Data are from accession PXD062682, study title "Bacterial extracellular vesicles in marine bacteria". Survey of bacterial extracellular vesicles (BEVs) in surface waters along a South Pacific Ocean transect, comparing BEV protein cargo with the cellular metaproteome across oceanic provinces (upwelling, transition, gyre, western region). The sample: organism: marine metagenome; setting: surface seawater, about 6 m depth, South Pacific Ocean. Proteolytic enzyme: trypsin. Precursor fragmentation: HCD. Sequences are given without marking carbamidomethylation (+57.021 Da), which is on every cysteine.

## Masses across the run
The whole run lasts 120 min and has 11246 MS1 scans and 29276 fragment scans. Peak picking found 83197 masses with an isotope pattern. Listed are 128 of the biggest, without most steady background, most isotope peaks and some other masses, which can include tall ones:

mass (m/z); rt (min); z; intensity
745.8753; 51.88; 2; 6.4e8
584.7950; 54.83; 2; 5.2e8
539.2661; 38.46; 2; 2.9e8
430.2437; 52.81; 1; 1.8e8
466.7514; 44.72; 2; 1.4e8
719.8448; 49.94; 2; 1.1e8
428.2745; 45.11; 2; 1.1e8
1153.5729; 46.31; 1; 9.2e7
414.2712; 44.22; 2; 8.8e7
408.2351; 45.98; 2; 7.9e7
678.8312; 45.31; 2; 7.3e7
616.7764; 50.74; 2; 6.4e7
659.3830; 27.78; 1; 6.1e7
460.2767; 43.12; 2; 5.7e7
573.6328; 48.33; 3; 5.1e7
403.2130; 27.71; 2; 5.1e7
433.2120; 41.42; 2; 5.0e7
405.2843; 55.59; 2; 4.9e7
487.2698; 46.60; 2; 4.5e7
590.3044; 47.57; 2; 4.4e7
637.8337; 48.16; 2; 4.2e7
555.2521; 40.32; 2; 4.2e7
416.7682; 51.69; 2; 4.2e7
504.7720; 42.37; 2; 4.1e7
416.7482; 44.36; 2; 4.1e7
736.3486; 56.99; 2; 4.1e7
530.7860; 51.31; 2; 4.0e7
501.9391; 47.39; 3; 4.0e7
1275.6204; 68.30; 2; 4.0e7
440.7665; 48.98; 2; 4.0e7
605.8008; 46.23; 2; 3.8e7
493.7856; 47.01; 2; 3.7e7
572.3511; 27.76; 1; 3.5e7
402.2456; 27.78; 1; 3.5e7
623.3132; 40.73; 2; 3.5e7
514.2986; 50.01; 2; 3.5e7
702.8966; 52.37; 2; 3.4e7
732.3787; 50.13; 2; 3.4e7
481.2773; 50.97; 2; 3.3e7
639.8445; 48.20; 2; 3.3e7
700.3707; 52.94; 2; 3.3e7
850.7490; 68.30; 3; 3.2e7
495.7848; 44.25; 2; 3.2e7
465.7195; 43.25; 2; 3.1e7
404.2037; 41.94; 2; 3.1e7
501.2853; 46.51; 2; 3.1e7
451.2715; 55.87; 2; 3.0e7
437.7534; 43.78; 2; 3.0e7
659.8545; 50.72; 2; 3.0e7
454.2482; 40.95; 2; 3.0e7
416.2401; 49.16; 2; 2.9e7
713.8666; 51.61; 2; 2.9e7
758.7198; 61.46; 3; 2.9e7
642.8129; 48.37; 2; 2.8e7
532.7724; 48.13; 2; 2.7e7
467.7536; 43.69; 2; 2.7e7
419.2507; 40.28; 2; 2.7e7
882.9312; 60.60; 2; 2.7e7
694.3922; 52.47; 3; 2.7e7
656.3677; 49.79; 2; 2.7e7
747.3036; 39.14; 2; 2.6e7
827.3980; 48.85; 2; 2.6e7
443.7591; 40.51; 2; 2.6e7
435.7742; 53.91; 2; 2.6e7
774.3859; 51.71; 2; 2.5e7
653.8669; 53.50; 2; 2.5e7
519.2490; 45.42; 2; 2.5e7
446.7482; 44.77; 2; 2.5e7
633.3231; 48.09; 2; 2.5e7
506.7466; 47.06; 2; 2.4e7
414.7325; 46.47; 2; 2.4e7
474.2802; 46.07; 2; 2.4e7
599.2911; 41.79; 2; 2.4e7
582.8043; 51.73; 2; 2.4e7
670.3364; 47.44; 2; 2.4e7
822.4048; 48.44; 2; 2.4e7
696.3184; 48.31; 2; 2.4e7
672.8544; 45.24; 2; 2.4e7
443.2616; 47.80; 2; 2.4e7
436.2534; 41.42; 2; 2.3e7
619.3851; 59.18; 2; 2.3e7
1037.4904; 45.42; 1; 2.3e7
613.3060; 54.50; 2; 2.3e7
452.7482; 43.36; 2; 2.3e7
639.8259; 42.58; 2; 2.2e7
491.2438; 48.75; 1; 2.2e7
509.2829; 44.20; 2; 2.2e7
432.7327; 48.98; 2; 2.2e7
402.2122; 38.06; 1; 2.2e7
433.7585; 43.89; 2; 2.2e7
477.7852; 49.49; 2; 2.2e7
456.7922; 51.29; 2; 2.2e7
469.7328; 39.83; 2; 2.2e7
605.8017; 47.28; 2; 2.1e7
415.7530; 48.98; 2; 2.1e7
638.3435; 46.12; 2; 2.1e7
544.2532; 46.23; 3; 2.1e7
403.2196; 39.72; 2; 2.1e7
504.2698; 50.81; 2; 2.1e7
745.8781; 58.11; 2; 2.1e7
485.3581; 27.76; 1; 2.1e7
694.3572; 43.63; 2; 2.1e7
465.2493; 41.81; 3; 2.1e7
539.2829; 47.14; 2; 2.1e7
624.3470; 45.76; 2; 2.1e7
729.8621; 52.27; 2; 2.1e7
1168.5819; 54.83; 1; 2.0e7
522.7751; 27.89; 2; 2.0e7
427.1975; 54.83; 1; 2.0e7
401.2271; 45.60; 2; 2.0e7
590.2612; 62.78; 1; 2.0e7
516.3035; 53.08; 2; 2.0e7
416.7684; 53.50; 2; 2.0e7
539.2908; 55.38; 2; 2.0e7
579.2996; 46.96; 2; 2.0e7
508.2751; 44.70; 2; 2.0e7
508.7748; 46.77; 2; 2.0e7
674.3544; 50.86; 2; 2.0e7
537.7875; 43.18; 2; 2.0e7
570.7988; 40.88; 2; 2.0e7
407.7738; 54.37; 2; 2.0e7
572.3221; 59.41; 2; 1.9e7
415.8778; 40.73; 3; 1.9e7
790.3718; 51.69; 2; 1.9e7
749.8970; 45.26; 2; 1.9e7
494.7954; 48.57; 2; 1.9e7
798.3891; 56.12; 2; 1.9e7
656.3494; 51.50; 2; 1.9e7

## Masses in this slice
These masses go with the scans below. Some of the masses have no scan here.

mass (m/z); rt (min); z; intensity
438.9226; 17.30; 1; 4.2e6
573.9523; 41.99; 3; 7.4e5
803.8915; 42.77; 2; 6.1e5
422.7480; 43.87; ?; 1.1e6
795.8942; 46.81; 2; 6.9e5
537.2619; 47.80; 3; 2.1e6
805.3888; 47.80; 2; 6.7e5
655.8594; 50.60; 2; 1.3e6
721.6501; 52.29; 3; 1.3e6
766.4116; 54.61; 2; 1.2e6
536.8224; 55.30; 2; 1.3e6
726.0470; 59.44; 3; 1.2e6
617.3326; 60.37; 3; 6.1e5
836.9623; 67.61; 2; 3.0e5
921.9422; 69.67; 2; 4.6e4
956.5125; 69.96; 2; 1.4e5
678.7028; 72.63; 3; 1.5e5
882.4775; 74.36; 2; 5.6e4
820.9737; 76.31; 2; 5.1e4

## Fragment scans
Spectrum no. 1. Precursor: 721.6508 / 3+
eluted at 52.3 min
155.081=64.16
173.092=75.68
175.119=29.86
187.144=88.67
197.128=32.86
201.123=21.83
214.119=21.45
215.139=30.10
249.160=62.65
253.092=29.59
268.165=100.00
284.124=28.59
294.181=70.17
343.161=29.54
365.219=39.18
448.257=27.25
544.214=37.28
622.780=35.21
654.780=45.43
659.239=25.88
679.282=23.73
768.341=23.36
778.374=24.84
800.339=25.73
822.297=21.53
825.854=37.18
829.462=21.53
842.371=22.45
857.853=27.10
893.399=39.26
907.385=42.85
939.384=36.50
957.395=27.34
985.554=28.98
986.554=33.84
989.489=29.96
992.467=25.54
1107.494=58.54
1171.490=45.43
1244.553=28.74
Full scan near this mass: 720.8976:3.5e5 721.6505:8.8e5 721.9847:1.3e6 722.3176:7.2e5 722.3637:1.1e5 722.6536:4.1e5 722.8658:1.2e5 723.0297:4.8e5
Peptide call: ATIYDGSFHDVDSNEM[Oxidation]AFK - 99%
Fragment annotation: {"b2-H2O": 155.081, "b2": 173.092, "int TI-CO": 187.144, "int TI-H2O": 197.128, "int TI": 215.139, "int HD": 253.092, "b3-H2O": 268.165, "y2": 294.181, "y3": 365.219, "y4-CH4SO": 448.257, "y11-CH4SO++": 622.780, "y11++": 654.780, "y14-CH4SO++": 768.341, "y7-CH4SO": 778.374, "y14++": 800.339, "y15-CH4SO++": 825.854, "y7": 842.371, "y15++": 857.853, "y8-CH4SO": 893.399, "y16-CH4SO++": 907.385, "y16++": 939.384, "y8": 957.395, "y9-CH4SO": 992.467, "y10-CH4SO": 1107.494, "y10": 1171.490, "y11-CH4SO": 1244.553}

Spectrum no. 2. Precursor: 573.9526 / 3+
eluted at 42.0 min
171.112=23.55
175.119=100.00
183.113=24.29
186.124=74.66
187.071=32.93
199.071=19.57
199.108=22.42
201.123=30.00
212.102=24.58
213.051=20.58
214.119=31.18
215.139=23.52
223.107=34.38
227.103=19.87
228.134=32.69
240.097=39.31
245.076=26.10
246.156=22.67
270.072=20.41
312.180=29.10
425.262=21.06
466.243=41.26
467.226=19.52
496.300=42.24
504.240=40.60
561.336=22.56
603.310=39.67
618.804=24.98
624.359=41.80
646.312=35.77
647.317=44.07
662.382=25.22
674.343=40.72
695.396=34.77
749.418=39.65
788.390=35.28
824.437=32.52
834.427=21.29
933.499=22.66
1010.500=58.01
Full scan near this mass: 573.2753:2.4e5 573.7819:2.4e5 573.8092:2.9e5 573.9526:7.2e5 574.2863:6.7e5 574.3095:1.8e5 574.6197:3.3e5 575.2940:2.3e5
Peptide call: QQLNPEGEEAQALHR - 99%
Fragment annotation: {"y1": 175.119, "b2-NH3": 240.097, "y2": 312.180, "y3": 425.262, "b4-H2O": 466.243, "b4-NH3": 467.226, "y4": 496.300, "y11++": 618.804, "y5": 624.359, "y6": 695.396, "y7": 824.437, "y9": 1010.500}

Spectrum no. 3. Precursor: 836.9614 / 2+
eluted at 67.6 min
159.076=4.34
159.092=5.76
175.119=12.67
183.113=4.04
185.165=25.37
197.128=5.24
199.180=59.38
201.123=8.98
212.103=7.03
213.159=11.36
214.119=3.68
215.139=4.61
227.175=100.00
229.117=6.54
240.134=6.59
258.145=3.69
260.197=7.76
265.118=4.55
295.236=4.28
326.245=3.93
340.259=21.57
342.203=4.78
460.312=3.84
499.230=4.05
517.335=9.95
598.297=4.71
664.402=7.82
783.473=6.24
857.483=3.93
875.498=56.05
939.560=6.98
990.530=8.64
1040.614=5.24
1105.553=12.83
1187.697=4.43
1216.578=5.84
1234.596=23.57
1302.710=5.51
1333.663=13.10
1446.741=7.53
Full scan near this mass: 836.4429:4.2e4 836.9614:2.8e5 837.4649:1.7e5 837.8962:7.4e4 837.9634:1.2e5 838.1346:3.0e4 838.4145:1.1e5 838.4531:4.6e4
Peptide call: ILLVEDDPNFGTVLK - 99%
Fragment annotation: {"int GT": 159.076, "int TV-H2O": 183.113, "int LV-CO": 185.165, "a2": 199.180, "int TV": 201.123, "int PN": 212.103, "int LV": 213.159, "b2": 227.175, "int VE": 229.117, "int GTV-H2O": 240.134, "int GTV": 258.145, "y2": 260.197, "int LLV": 326.245, "b3": 340.259, "int LVE": 342.203, "y4": 460.312, "y5": 517.335, "y6": 664.402, "y8-H2O": 857.483, "y8": 875.498, "y9": 990.530, "y10": 1105.553, "y11-H2O": 1216.578, "y11": 1234.596, "y12": 1333.663, "y13": 1446.741}

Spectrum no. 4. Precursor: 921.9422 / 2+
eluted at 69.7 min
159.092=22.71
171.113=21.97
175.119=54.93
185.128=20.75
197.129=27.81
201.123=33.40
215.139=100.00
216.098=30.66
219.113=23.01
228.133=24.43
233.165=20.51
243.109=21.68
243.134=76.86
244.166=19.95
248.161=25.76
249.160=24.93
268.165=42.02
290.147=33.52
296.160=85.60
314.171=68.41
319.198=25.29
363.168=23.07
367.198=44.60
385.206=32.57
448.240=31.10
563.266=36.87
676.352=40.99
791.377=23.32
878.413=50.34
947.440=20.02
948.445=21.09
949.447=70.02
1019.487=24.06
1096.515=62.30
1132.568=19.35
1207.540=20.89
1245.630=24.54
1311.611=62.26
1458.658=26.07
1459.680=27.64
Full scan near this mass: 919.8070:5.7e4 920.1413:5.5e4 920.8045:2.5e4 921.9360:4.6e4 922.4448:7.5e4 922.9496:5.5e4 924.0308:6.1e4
Peptide call: ELAAFSQFASDLDEATK - 99%
Fragment annotation: {"int LA": 185.128, "a2": 215.139, "int SQ": 216.098, "int AF": 219.113, "b2": 243.134, "y2": 248.161, "b3-H2O": 296.160, "b3": 314.171, "y3": 319.198, "int FSQ": 363.168, "b4-H2O": 367.198, "b4": 385.206, "y4": 448.240, "y5": 563.266, "y6": 676.352, "y7": 791.377, "y8": 878.413, "b9-NH3": 948.445, "y9": 949.447, "y10": 1096.515, "y11-NH3": 1207.540, "y12": 1311.611}

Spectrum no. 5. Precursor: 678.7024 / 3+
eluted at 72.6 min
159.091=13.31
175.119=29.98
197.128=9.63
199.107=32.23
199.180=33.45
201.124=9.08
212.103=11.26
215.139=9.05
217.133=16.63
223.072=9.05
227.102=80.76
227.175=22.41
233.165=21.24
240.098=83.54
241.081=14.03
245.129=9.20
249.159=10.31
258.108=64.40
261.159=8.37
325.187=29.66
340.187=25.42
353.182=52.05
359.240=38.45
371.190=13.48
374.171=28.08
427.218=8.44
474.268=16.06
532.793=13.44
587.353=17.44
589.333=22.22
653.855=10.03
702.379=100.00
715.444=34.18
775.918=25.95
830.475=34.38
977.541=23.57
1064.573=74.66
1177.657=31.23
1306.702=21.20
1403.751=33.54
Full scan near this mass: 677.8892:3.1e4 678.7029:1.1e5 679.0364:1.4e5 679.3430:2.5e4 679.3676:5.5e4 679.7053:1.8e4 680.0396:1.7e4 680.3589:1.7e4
Peptide call: EQIIFPEISFDKIDAIR - 99%
Fragment annotation: {"y1": 175.119, "int PE-CO": 199.107, "int II-CO": 199.180, "int IS": 201.124, "int FP-CO": 217.133, "int PE": 227.102, "int II": 227.175, "int IF-CO": 233.165, "b2-H2O": 240.098, "b2-NH3": 241.081, "int FP": 245.129, "b2": 258.108, "int IF": 261.159, "int PEI": 340.187, "b3-H2O": 353.182, "y3": 359.240, "b3": 371.190, "int FPE": 374.171, "int PEIS": 427.218, "y4": 474.268, "y9++": 532.793, "y5": 587.353, "y10++": 589.333, "y11++": 653.855, "y12++": 702.379, "y6": 715.444, "y13++": 775.918, "y7": 830.475, "y8": 977.541, "y9": 1064.573, "y10": 1177.657, "y11": 1306.702, "y12": 1403.751}

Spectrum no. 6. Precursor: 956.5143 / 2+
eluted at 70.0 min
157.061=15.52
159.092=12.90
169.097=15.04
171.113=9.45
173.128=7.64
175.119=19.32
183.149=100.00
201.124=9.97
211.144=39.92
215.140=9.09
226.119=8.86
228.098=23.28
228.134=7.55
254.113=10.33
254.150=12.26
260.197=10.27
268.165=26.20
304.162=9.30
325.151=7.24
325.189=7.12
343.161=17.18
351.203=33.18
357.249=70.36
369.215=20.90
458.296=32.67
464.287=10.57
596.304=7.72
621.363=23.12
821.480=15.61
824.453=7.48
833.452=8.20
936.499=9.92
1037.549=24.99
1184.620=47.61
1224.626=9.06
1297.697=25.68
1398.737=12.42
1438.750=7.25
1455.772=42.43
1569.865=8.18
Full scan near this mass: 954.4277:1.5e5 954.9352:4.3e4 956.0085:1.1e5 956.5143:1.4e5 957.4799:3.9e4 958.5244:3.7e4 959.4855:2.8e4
Peptide call: SNAALGTIFTDSIYTPIK - 90%
Fragment annotation: {"int LG": 171.113, "int SI-CO": 173.128, "int PI-CO": 183.149, "int SI": 201.124, "int PI": 211.144, "int TI": 215.140, "y2": 260.197, "y3": 357.249, "y4": 458.296, "y5": 621.363, "y7": 821.480, "y8": 936.499, "y9": 1037.549, "y10": 1184.620, "y11": 1297.697, "y12": 1398.737, "y13-NH3": 1438.750, "y13": 1455.772}

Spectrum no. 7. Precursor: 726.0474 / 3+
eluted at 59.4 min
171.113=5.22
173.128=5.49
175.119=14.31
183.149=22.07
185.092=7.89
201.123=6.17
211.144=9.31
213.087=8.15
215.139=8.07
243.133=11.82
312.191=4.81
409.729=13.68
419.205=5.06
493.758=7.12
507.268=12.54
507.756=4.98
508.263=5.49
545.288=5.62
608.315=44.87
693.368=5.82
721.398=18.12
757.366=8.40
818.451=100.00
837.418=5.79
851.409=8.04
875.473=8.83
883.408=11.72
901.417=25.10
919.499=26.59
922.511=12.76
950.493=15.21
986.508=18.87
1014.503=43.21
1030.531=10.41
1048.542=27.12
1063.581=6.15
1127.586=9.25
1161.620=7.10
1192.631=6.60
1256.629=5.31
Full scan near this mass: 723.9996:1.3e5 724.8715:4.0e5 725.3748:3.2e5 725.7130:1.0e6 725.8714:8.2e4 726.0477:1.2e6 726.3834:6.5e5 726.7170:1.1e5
Peptide call: GLM[Oxidation]ARPDGSIIETPITANFR with an M+1 precursor - 99%
Fragment annotation: {"b2": 171.113, "int SI-CO": 173.128, "y1": 175.119, "int PI-CO": 183.149, "int PD-CO": 185.092, "int SI": 201.123, "int PI": 211.144, "int PD": 213.087, "int IT": 215.139, "int IE": 243.133, "int TPI": 312.191, "y7++": 409.729, "y3-NH3": 419.205, "y4": 507.268, "b10++": 507.756, "b5": 545.288, "y5": 608.315, "b7-CH4SO": 693.368, "y6": 721.398, "b7": 757.366, "y7": 818.451, "b9-CH4SO": 837.418, "b9-H2O": 883.408, "b9": 901.417, "y8": 919.499, "a10": 986.508, "b10": 1014.503, "y9-H2O": 1030.531, "y9": 1048.542, "b11": 1127.586, "y10": 1161.620, "b12-CH4SO": 1192.631, "b12": 1256.629}

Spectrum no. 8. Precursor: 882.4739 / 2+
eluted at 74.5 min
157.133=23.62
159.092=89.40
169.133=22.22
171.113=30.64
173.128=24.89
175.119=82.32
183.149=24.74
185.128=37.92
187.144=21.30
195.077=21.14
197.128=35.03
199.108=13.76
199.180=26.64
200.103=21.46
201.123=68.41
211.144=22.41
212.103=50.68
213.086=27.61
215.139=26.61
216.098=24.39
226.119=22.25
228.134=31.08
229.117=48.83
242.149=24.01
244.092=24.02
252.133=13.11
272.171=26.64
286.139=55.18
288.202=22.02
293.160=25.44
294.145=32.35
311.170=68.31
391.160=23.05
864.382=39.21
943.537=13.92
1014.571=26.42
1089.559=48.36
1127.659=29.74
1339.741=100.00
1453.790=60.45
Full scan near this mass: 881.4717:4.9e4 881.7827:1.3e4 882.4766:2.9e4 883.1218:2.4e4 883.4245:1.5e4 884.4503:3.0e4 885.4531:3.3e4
Peptide call: NPVNPDLALWLGAVER - 90%
Fragment annotation: {"int LA-CO": 157.133, "imm W": 159.092, "int PV-CO": 169.133, "int LG": 171.113, "y1": 175.119, "int LA": 185.128, "b2-NH3": 195.077, "int PV": 197.128, "int DL-CO": 201.123, "b2": 212.103, "int PD": 213.086, "int GAV": 228.134, "int DL": 229.117, "int LGA": 242.149, "b3-H2O": 293.160, "b3-NH3": 294.145, "b3": 311.170, "y8": 943.537, "y9": 1014.571, "y10": 1127.659, "y12": 1339.741, "y13": 1453.790}

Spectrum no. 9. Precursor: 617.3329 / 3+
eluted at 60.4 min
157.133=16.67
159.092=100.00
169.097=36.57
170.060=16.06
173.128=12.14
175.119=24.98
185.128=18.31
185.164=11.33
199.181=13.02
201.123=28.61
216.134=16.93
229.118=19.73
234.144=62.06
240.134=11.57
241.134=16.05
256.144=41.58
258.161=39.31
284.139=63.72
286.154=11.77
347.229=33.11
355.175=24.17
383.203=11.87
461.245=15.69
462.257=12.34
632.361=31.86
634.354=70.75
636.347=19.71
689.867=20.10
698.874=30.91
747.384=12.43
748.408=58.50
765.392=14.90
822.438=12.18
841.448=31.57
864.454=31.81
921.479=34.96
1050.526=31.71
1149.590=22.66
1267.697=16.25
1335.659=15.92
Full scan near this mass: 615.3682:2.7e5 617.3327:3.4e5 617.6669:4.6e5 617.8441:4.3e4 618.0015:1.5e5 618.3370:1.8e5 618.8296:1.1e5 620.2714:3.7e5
Peptide call: APWVEPLRGPN[Deamidated]GLDLSK - 98%
Fragment annotation: {"imm W": 159.092, "b2": 169.097, "int LS-CO": 173.128, "int LS": 201.123, "y2-H2O": 216.134, "int VE": 229.118, "y2": 234.144, "int PW-CO": 256.144, "int WV-CO": 258.161, "int PW": 284.139, "int WV": 286.154, "y3": 347.229, "b3": 355.175, "y4": 462.257, "y6": 632.361, "y12++": 634.354, "int PLRGPN[Deamidated]": 636.347, "y13-H2O++": 689.867, "y13++": 698.874, "y7": 747.384, "y14++": 748.408, "y15++": 841.448, "y12": 1267.697}

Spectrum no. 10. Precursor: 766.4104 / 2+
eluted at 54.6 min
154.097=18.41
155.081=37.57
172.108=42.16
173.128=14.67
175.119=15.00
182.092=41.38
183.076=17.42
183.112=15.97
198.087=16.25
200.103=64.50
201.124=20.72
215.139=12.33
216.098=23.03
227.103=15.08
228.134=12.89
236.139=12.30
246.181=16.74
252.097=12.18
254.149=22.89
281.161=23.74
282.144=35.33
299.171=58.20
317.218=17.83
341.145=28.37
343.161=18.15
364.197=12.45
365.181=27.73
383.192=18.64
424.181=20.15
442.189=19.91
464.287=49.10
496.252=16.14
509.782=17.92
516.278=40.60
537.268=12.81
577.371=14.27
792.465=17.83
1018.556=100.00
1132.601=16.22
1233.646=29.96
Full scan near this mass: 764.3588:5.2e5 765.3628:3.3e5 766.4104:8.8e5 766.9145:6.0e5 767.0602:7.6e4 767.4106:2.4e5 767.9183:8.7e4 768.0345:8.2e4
Peptide call: QAVTNPQ[Deamidated]NTLFAVK - 90% / QAVTNPQN[Deamidated]TLFAVK - 10%
Too few site-determining ions to place the modification firmly.
Fragment annotation (top candidate): {"a2": 172.108, "int VT-CO": 173.128, "b2-H2O": 182.092, "b2-NH3": 183.076, "int VT-H2O": 183.112, "int TN-H2O": 198.087, "b2": 200.103, "int VT": 201.124, "int TL": 215.139, "int TN": 216.098, "int PQ[Deamidated]": 227.103, "y2": 246.181, "b3-H2O": 281.161, "b3-NH3": 282.144, "b3": 299.171, "y3": 317.218, "int NPQ[Deamidated]": 341.145, "b4-NH3": 383.192, "y4": 464.287, "b5-H2O": 496.252, "y9++": 509.782, "y5": 577.371, "y7": 792.465, "y9": 1018.556, "y10": 1132.601, "y11": 1233.646}

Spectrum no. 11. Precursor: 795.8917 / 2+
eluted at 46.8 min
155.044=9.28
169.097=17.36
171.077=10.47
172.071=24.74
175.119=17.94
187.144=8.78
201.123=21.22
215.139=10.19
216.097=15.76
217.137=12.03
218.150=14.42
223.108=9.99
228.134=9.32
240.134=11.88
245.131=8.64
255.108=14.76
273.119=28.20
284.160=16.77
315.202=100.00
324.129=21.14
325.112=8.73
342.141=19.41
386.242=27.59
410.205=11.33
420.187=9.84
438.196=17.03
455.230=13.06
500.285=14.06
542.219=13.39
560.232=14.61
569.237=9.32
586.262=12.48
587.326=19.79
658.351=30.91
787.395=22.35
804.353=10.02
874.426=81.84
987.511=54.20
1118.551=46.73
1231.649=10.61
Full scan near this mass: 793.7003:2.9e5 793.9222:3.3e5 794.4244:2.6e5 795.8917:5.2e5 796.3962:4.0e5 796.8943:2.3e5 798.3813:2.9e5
Peptide call: GNTSIMLSETGNAPAK - 50% / GNTSIMISETGNAPAK - 50%
I/L variants: identical fragment masses.
Fragment annotation (top candidate): {"b2-NH3": 155.044, "int AP": 169.097, "b2": 172.071, "y2-NH3": 201.123, "int NT": 216.097, "int IM-CO": 217.137, "y2": 218.150, "int APA": 240.134, "int IM": 245.131, "b3-H2O": 255.108, "b3": 273.119, "y3": 315.202, "b4-H2O": 342.141, "y4": 386.242, "b5-H2O": 455.230, "y5": 500.285, "b6-H2O": 586.262, "y7": 658.351, "y8": 787.395, "y9": 874.426, "y10": 987.511, "y11": 1118.551}

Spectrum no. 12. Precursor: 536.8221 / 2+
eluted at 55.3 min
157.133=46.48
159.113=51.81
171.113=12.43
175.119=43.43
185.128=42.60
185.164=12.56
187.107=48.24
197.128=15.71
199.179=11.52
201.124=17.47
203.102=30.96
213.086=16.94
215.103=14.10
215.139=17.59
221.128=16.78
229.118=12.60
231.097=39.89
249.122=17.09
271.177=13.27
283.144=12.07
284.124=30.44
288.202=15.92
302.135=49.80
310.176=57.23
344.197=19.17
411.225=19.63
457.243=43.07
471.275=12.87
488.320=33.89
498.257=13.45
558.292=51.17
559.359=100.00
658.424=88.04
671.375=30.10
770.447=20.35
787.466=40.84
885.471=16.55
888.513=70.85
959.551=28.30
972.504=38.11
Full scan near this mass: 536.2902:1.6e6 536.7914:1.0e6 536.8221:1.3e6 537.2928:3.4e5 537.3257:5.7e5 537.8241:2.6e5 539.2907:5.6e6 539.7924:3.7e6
Peptide call: LATEVASILR - 99%
Fragment annotation: {"a2": 157.133, "int VA": 171.113, "y1": 175.119, "b2": 185.128, "int SI": 201.124, "int TE-CO": 203.102, "int TE-H2O": 213.086, "int EV": 229.118, "int TE": 231.097, "y2-NH3": 271.177, "int ATE-H2O": 284.124, "y2": 288.202, "int ATE": 302.135, "y9-H2O++": 471.275, "y4": 488.320, "y5": 559.359, "y6": 658.424, "y7": 787.466, "y8": 888.513, "y9": 959.551}

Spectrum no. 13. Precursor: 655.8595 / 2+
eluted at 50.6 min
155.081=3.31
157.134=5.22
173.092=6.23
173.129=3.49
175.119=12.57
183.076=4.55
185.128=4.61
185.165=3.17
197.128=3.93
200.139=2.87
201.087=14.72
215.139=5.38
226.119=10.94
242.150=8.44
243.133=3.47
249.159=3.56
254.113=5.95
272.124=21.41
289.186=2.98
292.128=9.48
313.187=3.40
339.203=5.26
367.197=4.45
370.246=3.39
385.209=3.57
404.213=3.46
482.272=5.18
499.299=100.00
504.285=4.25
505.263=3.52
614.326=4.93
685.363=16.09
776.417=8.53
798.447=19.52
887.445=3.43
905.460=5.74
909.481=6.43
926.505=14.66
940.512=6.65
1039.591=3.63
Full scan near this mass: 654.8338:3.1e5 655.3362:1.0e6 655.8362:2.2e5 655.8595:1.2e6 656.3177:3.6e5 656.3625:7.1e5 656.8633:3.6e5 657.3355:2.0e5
Peptide call: EAALQIADPQVR - 99%
Fragment annotation: {"int AL-CO": 157.134, "a2": 173.092, "y1": 175.119, "b2-H2O": 183.076, "int AL": 185.128, "b2": 201.087, "int PQ": 226.119, "int LQ": 242.150, "b3-H2O": 254.113, "b3": 272.124, "int ALQ": 313.187, "b4-H2O": 367.197, "b4": 385.209, "y4-NH3": 482.272, "y4": 499.299, "y5": 614.326, "y6": 685.363, "y7": 798.447, "y8": 926.505, "y9": 1039.591}

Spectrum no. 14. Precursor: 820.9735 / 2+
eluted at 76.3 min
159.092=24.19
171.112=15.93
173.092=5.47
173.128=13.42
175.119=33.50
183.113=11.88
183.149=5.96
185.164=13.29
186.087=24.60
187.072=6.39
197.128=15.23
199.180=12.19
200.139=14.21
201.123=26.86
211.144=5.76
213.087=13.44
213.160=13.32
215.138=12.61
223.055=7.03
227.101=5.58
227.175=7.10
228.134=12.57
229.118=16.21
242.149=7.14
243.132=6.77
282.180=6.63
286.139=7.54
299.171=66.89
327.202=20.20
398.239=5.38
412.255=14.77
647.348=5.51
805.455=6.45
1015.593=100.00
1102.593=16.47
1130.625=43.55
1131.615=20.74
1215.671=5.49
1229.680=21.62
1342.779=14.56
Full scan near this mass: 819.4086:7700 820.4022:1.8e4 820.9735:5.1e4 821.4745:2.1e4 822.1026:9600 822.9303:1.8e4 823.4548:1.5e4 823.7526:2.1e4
Peptide call: IGQLVDPLALEVAFR - 99%
Fragment annotation: {"b2": 171.112, "y1": 175.119, "int PL-CO": 183.149, "int LV-CO": 185.164, "int GQ": 186.087, "int EV-CO": 201.123, "int PL": 211.144, "int DP": 213.087, "int LV": 213.160, "int LE-CO": 215.138, "int EV": 229.118, "int QL": 242.149, "int LE": 243.132, "int PLA": 282.180, "b3": 299.171, "int GQLV": 398.239, "b4": 412.255, "y7": 805.455, "y9": 1015.593, "y10": 1130.625, "y11": 1229.680, "y12": 1342.779}

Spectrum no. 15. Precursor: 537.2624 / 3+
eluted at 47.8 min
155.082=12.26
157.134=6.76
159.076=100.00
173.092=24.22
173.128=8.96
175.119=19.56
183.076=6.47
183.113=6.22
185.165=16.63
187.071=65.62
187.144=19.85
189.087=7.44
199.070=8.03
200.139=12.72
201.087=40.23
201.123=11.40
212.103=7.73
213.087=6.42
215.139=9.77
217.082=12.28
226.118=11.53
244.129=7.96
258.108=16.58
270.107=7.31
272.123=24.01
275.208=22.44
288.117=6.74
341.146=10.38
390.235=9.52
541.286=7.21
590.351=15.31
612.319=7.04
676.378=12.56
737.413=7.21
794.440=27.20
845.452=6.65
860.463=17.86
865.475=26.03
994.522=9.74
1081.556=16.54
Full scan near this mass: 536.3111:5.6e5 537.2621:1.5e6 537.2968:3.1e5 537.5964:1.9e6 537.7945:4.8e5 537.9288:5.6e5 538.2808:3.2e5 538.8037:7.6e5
Peptide call: DAAEAASEAGFSLDKK - 99%
Fragment annotation: {"a2": 159.076, "int AE-CO": 173.092, "int SL-CO": 173.128, "int AE-H2O": 183.076, "int SL-H2O": 183.113, "b2": 187.071, "int SE-CO": 189.087, "int SE-H2O": 199.070, "int AE": 201.087, "int SL": 201.123, "int SE": 217.082, "int DK": 244.129, "b3": 258.108, "int ASE-H2O": 270.107, "int AAE": 272.123, "y2": 275.208, "int ASE": 288.117, "y3": 390.235, "y10++": 541.286, "y5": 590.351, "y12++": 612.319, "y6": 737.413, "y7": 794.440, "y8": 865.475, "y9": 994.522, "y10": 1081.556}

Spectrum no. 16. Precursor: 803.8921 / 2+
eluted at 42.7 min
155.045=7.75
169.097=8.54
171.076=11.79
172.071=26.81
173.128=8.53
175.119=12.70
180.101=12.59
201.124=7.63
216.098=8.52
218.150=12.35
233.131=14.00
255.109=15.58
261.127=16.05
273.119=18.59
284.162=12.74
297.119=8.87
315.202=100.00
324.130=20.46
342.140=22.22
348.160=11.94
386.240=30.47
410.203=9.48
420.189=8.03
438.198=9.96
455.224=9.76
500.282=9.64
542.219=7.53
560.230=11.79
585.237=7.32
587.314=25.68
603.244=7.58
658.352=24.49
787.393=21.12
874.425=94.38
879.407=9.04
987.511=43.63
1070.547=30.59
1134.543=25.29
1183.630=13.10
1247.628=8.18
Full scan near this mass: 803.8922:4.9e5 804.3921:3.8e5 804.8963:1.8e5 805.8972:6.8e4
Peptide call: GNTSIM[Oxidation]LSETGNAPAK - 50% / GNTSIM[Oxidation]ISETGNAPAK - 50%
I/L variants: identical fragment masses.
Fragment annotation (top candidate): {"b2-NH3": 155.045, "int AP": 169.097, "b2": 172.071, "y2-NH3": 201.124, "int NT": 216.098, "y2": 218.150, "int IM[Oxidation]-CO": 233.131, "b3-H2O": 255.109, "int IM[Oxidation]": 261.127, "b3": 273.119, "y3": 315.202, "b4-H2O": 342.140, "int SIM[Oxidation]": 348.160, "y4": 386.240, "b5-H2O": 455.224, "y5": 500.282, "b6-NH3": 603.244, "y7": 658.352, "y8": 787.393, "y9": 874.425, "y10": 987.511, "y11-CH4SO": 1070.547, "y11": 1134.543, "y12-CH4SO": 1183.630, "y12": 1247.628}

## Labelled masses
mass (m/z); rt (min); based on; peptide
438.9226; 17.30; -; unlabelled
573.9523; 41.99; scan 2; QQLNPEGEEAQALHR
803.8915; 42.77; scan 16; GNTSIM[Oxidation]LSETGNAPAK (I or L uncertain)
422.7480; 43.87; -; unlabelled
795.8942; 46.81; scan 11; GNTSIMLSETGNAPAK (I or L uncertain)
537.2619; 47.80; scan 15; DAAEAASEAGFSLDKK
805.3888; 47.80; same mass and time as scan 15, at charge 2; DAAEAASEAGFSLDKK
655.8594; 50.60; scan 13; EAALQIADPQVR
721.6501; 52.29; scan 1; ATIYDGSFHDVDSNEM[Oxidation]AFK
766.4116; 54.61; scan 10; QAVTNPQ[Deamidated]NTLFAVK (site uncertain)
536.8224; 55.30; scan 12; LATEVASILR
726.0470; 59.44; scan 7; GLM[Oxidation]ARPDGSIIETPITANFR with an M+1 precursor
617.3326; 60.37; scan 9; APWVEPLRGPN[Deamidated]GLDLSK
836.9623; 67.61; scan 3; ILLVEDDPNFGTVLK
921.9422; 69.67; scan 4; ELAAFSQFASDLDEATK
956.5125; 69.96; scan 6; SNAALGTIFTDSIYTPIK
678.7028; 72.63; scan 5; EQIIFPEISFDKIDAIR
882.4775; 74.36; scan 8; NPVNPDLALWLGAVER
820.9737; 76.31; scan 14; IGQLVDPLALEVAFR